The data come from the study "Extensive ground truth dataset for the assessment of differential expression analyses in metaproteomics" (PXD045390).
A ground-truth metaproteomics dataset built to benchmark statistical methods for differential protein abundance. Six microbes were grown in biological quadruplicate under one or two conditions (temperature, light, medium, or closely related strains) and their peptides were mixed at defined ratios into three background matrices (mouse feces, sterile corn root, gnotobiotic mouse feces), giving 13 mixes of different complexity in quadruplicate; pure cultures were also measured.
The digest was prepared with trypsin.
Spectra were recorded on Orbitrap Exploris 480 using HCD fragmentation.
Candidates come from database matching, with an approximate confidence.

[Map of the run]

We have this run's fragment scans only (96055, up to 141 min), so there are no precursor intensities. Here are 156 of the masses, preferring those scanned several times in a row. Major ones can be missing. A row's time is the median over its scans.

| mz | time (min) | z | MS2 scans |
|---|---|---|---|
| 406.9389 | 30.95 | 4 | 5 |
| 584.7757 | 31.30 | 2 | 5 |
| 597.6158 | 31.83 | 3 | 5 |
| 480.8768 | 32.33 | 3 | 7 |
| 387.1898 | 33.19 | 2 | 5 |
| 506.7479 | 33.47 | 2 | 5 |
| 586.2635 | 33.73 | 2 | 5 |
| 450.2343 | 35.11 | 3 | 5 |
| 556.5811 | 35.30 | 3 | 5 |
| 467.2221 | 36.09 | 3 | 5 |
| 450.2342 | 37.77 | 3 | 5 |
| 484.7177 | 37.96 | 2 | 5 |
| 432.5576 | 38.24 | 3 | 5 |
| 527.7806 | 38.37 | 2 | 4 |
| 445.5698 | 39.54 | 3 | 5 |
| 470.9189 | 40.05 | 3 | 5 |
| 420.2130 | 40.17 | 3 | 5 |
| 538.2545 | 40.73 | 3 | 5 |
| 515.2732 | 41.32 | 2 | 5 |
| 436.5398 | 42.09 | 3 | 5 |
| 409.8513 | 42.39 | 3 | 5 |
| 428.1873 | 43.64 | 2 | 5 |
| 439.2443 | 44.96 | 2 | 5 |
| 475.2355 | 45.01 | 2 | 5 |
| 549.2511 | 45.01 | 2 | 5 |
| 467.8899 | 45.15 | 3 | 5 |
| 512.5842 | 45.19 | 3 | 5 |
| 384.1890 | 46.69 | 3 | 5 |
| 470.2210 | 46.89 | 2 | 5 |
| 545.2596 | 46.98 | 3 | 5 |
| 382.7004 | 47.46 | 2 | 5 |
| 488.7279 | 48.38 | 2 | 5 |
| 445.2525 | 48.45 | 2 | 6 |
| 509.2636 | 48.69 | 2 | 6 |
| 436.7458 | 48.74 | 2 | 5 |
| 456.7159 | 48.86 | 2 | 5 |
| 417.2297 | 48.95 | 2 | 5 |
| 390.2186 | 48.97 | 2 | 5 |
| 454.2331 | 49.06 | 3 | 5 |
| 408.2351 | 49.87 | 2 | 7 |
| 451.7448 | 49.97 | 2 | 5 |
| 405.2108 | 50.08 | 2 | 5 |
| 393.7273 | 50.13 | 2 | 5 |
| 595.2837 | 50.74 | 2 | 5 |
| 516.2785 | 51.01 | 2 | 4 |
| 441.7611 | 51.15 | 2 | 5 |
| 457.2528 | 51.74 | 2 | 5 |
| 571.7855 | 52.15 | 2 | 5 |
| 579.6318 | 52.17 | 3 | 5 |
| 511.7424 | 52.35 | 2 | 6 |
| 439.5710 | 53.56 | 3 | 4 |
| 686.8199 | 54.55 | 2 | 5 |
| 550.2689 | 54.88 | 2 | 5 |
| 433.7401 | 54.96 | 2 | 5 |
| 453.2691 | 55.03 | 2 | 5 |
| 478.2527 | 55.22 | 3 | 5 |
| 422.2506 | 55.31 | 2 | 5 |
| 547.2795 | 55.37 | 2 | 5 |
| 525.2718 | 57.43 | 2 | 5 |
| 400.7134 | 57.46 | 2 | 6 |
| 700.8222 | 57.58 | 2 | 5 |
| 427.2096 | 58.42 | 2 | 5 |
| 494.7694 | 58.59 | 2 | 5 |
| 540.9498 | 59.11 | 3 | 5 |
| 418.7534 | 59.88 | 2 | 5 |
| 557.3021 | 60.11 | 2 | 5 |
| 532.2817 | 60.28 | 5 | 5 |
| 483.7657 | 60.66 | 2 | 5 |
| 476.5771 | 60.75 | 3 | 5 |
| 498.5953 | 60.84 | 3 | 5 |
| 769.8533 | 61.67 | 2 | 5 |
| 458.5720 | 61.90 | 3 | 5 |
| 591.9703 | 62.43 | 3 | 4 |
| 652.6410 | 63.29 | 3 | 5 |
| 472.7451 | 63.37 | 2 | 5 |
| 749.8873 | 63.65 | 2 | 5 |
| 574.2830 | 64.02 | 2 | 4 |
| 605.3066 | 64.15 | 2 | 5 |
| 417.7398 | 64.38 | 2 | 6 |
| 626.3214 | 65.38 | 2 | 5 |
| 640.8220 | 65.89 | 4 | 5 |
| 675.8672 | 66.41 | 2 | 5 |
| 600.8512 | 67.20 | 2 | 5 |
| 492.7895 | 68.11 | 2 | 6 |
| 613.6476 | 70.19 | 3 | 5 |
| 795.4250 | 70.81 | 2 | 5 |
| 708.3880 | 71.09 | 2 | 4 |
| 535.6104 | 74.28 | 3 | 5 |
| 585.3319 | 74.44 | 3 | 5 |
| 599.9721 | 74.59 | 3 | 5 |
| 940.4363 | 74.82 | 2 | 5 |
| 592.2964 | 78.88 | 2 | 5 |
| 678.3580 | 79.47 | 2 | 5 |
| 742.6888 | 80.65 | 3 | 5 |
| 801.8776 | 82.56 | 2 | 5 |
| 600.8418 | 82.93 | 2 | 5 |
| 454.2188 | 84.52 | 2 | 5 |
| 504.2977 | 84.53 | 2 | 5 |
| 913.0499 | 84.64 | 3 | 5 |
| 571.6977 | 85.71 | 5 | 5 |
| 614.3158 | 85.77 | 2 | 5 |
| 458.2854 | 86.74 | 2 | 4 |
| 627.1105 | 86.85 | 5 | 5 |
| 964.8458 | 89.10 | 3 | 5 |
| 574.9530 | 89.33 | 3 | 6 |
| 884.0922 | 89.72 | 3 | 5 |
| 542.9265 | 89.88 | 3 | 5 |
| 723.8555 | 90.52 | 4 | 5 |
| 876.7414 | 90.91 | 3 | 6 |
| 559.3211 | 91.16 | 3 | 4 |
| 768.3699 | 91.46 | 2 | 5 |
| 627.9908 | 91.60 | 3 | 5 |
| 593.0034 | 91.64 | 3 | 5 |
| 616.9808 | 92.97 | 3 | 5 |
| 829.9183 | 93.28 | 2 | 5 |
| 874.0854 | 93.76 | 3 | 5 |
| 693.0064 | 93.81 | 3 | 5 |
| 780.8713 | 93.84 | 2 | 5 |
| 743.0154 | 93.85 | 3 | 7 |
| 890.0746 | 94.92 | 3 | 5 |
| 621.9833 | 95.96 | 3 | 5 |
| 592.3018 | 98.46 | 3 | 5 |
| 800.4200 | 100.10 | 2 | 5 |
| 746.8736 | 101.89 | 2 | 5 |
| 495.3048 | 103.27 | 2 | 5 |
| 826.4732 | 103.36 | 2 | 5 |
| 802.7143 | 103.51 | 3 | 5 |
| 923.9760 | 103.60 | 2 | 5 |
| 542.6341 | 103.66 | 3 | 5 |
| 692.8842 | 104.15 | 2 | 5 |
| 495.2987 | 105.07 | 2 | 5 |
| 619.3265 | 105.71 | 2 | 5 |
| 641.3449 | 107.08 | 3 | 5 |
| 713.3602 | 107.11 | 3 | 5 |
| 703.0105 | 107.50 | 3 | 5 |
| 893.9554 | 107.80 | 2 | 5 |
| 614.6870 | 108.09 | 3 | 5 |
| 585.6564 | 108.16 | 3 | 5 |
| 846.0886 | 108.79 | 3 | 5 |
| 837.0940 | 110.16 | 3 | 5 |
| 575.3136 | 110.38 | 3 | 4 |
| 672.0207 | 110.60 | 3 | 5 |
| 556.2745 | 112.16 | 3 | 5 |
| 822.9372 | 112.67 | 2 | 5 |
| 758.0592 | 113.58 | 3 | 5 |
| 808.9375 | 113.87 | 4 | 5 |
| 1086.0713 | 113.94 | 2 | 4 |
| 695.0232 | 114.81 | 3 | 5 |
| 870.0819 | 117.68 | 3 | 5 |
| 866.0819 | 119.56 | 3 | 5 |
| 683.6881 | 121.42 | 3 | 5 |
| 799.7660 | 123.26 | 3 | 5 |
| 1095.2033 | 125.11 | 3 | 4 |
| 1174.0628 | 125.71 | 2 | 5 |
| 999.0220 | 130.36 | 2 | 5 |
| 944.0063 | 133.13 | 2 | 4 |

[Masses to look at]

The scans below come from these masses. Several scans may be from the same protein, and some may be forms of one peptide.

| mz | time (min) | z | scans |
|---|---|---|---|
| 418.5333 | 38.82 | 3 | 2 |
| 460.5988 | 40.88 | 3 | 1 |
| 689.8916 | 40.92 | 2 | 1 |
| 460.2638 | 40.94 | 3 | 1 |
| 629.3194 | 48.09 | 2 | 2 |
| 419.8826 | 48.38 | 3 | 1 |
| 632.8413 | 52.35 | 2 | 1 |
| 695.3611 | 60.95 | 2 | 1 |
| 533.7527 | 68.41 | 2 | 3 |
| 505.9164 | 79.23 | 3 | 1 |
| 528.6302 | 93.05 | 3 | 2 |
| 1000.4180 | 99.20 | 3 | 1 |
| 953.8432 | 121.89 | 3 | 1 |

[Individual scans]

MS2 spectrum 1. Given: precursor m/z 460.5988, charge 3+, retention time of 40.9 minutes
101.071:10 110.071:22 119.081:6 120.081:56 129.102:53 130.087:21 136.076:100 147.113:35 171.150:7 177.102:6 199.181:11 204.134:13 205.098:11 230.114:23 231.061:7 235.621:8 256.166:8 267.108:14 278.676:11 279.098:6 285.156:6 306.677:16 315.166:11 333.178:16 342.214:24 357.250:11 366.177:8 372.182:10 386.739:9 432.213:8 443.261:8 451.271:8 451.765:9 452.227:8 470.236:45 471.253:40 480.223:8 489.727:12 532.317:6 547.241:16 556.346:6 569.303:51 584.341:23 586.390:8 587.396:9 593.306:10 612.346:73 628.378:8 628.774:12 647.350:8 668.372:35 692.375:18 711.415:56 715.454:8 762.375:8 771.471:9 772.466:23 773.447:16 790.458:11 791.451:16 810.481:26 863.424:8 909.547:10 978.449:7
Peak annotations:
  110.07 imm H
  129.10 y1-H2O
  130.09 y1-NH3
  147.11 y1
  199.18 a2
  204.13 y2
  235.62 y4++
  285.16 y5++
  306.68 b5++
  315.17 y3-H2O
  333.18 y3
  366.18 int(VHE)
  452.23 y4-H2O
  470.24 y4
  569.30 y5
  612.35 b5
  668.37 y6
  711.42 b6
  810.48 b7
  909.55 b8
ID: LIRNDVVVHEGK isolated at M+1
Assignment confidence: almost certain, 99%

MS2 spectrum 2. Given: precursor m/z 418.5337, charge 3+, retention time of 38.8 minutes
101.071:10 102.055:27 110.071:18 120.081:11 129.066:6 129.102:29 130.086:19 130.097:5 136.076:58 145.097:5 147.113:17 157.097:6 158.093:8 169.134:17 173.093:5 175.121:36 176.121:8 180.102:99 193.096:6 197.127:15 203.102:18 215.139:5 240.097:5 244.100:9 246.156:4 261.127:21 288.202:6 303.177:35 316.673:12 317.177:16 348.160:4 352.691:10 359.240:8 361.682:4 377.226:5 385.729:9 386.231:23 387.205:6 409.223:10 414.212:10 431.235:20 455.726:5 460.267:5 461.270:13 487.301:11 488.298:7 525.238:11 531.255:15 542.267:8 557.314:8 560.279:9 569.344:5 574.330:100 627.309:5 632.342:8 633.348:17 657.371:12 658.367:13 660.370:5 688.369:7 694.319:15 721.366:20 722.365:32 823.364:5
Peak annotations: no ion series assigned
ID: unidentified
Some peaks fit a peptide that may have been co-isolated: LM(ox)SQALR (2+), giving y1 175.12, b2 261.13, y2 288.20, b3 348.16, y3 359.24, y4 487.30, y5 574.33, y6 721.37

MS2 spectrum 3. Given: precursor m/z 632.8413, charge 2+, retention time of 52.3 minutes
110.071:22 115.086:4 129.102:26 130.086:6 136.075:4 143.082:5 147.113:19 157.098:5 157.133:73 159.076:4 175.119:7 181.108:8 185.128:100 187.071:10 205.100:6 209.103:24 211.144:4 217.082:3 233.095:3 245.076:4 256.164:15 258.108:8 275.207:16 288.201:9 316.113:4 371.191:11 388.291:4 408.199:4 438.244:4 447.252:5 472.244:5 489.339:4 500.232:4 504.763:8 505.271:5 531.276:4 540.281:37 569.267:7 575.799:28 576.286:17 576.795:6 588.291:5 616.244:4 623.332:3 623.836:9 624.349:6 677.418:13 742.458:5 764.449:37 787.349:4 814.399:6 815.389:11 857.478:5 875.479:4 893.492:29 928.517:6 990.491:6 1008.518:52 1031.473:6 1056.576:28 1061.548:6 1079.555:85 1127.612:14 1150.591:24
Peak annotations:
  110.07 imm H
  175.12 y1
  181.11 a2
  209.10 b2
  408.20 b5
  623.84 p-H2O++
  742.46 y8
  857.48 y9
  928.52 y10
  1056.58 y12
  1127.61 y13
ID: HAGAADAAGLAIAR
Assignment confidence: highly likely, 90%

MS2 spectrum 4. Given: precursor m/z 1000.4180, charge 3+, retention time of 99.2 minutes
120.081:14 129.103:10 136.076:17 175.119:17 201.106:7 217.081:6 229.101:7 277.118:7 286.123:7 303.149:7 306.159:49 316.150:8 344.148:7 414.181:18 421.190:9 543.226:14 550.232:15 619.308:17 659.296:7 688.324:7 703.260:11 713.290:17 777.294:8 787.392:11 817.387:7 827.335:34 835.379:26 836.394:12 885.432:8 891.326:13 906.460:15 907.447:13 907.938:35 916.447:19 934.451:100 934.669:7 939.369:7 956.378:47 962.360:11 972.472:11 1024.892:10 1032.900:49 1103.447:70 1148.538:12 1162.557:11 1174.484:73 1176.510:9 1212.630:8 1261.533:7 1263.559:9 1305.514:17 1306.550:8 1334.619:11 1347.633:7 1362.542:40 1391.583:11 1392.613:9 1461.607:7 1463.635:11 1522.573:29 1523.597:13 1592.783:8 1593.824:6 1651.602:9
Peak annotations:
  120.08 imm F
  136.08 imm Y
  175.12 y1
  201.11 int(PM-CO)
  217.08 int(SE)
  229.10 int(PM)
  277.12 int(FE)
  286.12 int(PMG)
  306.16 y2
  316.15 int(EVS)
  414.18 int(PMGQ)
  421.19 y3
  543.23 y8-H2O++
  550.23 y4
  619.31 b5
  688.32 b6-H2O
  713.29 y5
  827.34 y6
  835.38 b7
  906.46 a8
  916.45 b8-H2O
  934.45 b8
  956.38 y7
  1032.90 y17++
  1103.45 y8
  1162.56 b10
  1174.48 y9
  1305.51 y10
  1347.63 b12
  1362.54 y11
  1522.57 y12
  1651.60 y13
ID: FKDEVSEVPMGQEC(cam)GMAFENYEDMR isolated at M+1
Assignment confidence: almost certain, 99%

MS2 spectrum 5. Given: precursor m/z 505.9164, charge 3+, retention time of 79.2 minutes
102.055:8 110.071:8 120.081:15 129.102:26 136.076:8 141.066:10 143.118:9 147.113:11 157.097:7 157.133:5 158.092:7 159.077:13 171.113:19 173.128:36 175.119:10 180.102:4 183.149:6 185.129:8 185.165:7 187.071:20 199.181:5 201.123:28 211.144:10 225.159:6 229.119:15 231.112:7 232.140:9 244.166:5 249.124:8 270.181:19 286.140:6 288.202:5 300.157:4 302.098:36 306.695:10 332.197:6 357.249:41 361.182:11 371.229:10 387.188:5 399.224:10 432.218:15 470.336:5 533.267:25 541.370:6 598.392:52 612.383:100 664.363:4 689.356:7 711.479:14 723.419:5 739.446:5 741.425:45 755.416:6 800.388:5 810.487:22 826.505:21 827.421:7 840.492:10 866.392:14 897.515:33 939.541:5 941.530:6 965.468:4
Peak annotations:
  102.06 a1
  110.07 imm H
  120.08 imm F
  158.09 y1-NH3
  175.12 y1
  232.14 y2
  249.12 a2
  361.18 y3
  432.22 y4
  533.27 y5
  689.36 y7
  866.39 b8-H2O
  965.47 b9-H2O
ID: EFGWHGIGVTAEGR
Assignment confidence: highly likely, 90%
Further peaks fit a co-eluting peptide: LGVEPLNIR (2+), giving b2 171.11, b3 270.18, y2 288.20, b4 399.22, y5 612.38, y6 741.43, y7 840.49, y8 897.52

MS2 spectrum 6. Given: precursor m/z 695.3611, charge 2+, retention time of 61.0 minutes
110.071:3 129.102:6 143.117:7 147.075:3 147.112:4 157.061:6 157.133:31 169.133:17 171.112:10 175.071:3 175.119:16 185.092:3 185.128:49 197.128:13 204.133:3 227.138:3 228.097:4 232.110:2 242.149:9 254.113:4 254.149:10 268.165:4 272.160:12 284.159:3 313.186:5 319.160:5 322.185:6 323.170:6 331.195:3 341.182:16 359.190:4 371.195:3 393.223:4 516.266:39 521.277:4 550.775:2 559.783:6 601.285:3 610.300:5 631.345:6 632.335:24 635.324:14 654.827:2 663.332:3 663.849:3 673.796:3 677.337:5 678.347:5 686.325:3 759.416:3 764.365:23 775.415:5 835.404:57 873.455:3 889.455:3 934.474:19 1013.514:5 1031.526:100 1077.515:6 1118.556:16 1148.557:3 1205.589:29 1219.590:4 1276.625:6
Peak annotations:
  143.12 int(VA-CO)
  147.08 int(SS-CO)
  157.06 int(SS-H2O)
  157.13 a2
  169.13 int(PV-CO)
  171.11 int(VA)
  175.07 int(SS)
  175.12 y1
  185.09 int(SP)
  185.13 b2
  197.13 int(PV)
  254.15 b3-H2O
  268.17 int(PVA)
  272.16 b3
  284.16 int(SPV)
  322.19 y2
  331.20 a4
  341.18 b4-H2O
  359.19 b4
  393.22 y3
  516.27 y9++
  521.28 y4
  550.78 y10-H2O++
  559.78 y10++
  635.32 y5
  764.37 y6
  835.40 y7
  934.47 y8
  1013.51 y9-H2O
  1031.53 y9
  1118.56 y10
  1205.59 y11
  1276.63 y12
ID: LASSPVAENQAFR
Assignment confidence: almost certain, 99%

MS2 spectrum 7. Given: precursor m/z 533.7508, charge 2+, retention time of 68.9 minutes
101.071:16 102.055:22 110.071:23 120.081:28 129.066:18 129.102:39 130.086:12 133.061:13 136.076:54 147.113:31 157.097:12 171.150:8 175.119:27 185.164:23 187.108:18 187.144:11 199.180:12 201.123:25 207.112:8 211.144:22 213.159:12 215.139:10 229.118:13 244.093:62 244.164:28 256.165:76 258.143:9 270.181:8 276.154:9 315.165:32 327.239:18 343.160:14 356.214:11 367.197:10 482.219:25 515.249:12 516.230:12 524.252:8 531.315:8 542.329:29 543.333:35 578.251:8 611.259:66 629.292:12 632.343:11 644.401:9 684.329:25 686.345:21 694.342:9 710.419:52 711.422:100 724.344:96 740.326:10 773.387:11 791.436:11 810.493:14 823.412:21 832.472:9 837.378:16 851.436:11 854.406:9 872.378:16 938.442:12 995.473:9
Peak annotations:
  101.07 a2
  102.06 imm E
  120.08 imm F
  129.07 b2
  175.12 y1
  244.09 b3
  315.17 a4
  343.16 b4
  482.22 y3
  611.26 y4
  724.34 y5
  823.41 y6
  938.44 y7
ID: AGDVIEC(cam)FR
Assignment confidence: almost certain, 99%

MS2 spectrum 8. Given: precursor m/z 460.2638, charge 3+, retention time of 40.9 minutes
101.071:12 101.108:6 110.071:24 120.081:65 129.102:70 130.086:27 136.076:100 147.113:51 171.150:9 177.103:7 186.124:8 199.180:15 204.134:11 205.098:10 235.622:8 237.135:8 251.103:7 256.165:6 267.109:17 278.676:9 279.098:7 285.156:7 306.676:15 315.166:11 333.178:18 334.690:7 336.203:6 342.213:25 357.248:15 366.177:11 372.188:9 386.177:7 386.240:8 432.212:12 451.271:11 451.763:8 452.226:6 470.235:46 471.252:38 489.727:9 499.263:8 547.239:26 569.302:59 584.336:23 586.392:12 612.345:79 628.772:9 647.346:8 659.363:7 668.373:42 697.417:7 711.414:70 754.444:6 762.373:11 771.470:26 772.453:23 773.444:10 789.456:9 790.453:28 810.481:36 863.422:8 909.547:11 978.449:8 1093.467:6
Peak annotations:
  101.11 imm K
  110.07 imm H
  129.10 y1-H2O
  130.09 y1-NH3
  147.11 y1
  186.12 y2-H2O
  199.18 a2
  204.13 y2
  235.62 y4++
  237.14 int(VH)
  267.11 int(HE)
  285.16 y5++
  306.68 b5++
  315.17 y3-H2O
  333.18 y3
  334.69 y6++
  336.20 int(VVH)
  366.18 int(VHE)
  386.18 int(RND)
  452.23 y4-H2O
  470.24 y4
  499.26 int(IRND)
  569.30 y5
  612.35 b5
  668.37 y6
  711.41 b6
  810.48 b7
  909.55 b8
ID: LIRNDVVVHEGK
Assignment confidence: almost certain, 99%
Further peaks fit a co-eluting peptide: AGKDVLYDDTDDRAGTK (4+), giving b4 372.19, b5 471.25, b6 584.34, y6 647.35, y7 762.37, y8 863.42, y9 978.45, y10 1093.47

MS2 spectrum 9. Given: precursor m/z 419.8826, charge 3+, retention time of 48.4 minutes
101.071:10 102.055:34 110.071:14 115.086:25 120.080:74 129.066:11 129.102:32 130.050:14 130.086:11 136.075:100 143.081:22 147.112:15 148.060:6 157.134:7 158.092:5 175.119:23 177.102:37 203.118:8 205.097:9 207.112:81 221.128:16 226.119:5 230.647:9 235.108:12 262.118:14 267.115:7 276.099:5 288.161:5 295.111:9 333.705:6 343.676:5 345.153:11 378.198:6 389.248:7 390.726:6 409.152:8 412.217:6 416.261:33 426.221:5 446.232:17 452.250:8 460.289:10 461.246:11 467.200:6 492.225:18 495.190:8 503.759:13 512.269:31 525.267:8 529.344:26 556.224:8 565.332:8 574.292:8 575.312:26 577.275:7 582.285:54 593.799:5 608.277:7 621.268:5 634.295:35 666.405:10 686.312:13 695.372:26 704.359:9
Peak annotations:
  110.07 imm H
  136.08 imm Y
  158.09 y1-NH3
  175.12 y1
  207.11 a2
  235.11 b2
  333.71 y6++
  345.15 b4-H2O
  390.73 y7++
  416.26 y4
  503.76 y10-NH3++
  512.27 y10++
  529.34 y5
  593.80 y11++
  666.41 y6
ID: AYGADNHLGIAR
Assignment confidence: almost certain, 99%
Further peaks fit a co-eluting peptide: M(ox)FNFEDANKK (3+), giving y1 147.11, b2 295.11, y3 389.25, b3 409.15, y4 460.29, b4 556.22, y5 575.31, y6 704.36

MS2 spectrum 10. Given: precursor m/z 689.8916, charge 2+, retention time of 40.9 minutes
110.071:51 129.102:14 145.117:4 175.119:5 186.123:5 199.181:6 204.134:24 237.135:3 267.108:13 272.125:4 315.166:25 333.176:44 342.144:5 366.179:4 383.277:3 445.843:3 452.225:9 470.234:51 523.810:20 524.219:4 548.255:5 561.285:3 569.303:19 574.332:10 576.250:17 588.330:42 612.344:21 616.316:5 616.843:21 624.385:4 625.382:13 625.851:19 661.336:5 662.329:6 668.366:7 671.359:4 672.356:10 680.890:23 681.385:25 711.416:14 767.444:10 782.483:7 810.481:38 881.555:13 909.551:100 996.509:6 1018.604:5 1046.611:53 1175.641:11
Same neutral mass as scan 8, at another charge and at about the same time. The peaks in common include that scan's b6, b7, b8, y2, y3, y4, y5 and y6.
Peak annotations:
  110.07 imm H
  129.10 y1-H2O
  186.12 y2-H2O
  199.18 a2
  204.13 y2
  237.14 int(VH)
  267.11 int(HE)
  315.17 y3-H2O
  333.18 y3
  366.18 int(VHE)
  383.28 b3
  452.23 y4-H2O
  470.23 y4
  523.81 b9++
  569.30 y5
  588.33 b10++
  612.34 b5
  616.84 b11++
  668.37 y6
  680.89 p-H2O++
  681.39 p-NH3++
  711.42 b6
  767.44 y7
  782.48 a7
  810.48 b7
  881.56 a8
  909.55 b8
  996.51 y9
  1046.61 b9
  1175.64 b10
ID: LIRNDVVVHEGK
Assignment confidence: almost certain, 99%

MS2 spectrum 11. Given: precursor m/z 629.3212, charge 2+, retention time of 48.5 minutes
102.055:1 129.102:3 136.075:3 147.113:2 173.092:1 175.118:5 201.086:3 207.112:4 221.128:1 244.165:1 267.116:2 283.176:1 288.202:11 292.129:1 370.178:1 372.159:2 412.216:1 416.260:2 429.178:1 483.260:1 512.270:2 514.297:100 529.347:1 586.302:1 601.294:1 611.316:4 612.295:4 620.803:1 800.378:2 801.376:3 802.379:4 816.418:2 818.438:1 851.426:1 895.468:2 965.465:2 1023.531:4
Same neutral mass as scan 9, in a different charge state and at about the same time. The peaks in common include scan 9's y1, y4, y5 and y10++.
Peak annotations:
  136.08 imm Y
  175.12 y1
  207.11 a2
  292.13 b3
  416.26 y4
  512.27 y10++
  529.35 y5
  620.80 p-NH3++
  895.47 y8
  1023.53 y10
ID: AYGADNHLGIAR
Assignment confidence: highly likely, 90%

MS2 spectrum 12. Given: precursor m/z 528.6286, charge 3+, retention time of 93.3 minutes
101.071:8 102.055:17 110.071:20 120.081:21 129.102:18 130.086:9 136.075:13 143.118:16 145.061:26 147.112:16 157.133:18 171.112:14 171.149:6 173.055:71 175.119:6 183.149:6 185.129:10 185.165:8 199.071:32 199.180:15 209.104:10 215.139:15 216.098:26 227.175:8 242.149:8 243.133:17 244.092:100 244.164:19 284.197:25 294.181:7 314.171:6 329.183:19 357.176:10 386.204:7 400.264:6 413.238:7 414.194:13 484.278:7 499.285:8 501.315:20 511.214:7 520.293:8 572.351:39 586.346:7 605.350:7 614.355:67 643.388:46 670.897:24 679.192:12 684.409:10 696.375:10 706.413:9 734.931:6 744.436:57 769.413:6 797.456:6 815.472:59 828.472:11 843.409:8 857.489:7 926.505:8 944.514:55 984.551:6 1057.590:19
Peak annotations: no ion series assigned
ID: no reliable match

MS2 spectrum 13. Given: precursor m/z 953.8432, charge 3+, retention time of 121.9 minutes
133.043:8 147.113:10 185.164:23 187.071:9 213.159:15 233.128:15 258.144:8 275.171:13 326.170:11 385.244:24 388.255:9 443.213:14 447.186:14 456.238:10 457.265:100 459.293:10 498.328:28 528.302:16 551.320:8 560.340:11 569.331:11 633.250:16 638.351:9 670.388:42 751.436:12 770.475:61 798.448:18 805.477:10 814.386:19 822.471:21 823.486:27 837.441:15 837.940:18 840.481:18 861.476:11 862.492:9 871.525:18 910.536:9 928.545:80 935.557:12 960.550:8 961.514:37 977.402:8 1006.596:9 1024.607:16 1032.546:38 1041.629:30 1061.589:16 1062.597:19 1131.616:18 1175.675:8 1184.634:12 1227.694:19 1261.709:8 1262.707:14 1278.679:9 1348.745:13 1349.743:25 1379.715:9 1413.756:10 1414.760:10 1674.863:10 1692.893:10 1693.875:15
Peak annotations: no ion series assigned
ID: unidentified
Some peaks fit a peptide that may have been co-isolated: TGTPVLSLAIAC(cam)PYGEGEIGTPLTAIQK (3+), giving y1 147.11, y2 275.17, y3 388.26, y4 459.29, y5 560.34, b6 569.33, y7 770.48, b9 840.48, y8 871.53, y9 928.55, b11 1024.61, y10 1041.63, b12 1184.63, y12 1227.69, y14 1413.76

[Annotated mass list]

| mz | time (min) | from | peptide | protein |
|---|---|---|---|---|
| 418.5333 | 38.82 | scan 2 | unlabelled | - |
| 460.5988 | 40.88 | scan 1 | LIRNDVVVHEGK isolated at M+1 | infB |
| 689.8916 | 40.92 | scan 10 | LIRNDVVVHEGK | infB |
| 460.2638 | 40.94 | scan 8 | LIRNDVVVHEGK | infB |
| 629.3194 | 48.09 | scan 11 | AYGADNHLGIAR | Glutamine amidotransferase (Q1MMR1) |
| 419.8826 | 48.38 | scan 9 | AYGADNHLGIAR | Glutamine amidotransferase (Q1MMR1) |
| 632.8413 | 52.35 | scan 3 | HAGAADAAGLAIAR | Glutamine amidotransferase (Q1MMR1) |
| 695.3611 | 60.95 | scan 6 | LASSPVAENQAFR | Glutamine amidotransferase (Q1MMR1) |
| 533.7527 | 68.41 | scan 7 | AGDVIEC(cam)FR | infB |
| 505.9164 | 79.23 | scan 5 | EFGWHGIGVTAEGR | Glutamine amidotransferase (Q1MMR1) |
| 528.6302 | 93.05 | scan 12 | unlabelled | - |
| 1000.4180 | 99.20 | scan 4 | FKDEVSEVPMGQEC(cam)GMAFENYEDMR isolated at M+1 | infB |
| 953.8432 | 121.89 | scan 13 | unlabelled | - |

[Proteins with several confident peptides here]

- Scans 1, 4, 7, 8 and 10: 3 peptides of Translation initiation factor IF-2 (infB, Q1MN39, Rhizobium johnstonii). These scans cover residues 858-869 and 876-909 of its 917 residues.
- Scans 3, 5, 6, 9 and 11: 4 peptides of Glutamine amidotransferase (RL0251, Q1MMR1, Rhizobium johnstonii). These scans cover residues 110-135, 166-178 and 226-239 of its 258 residues.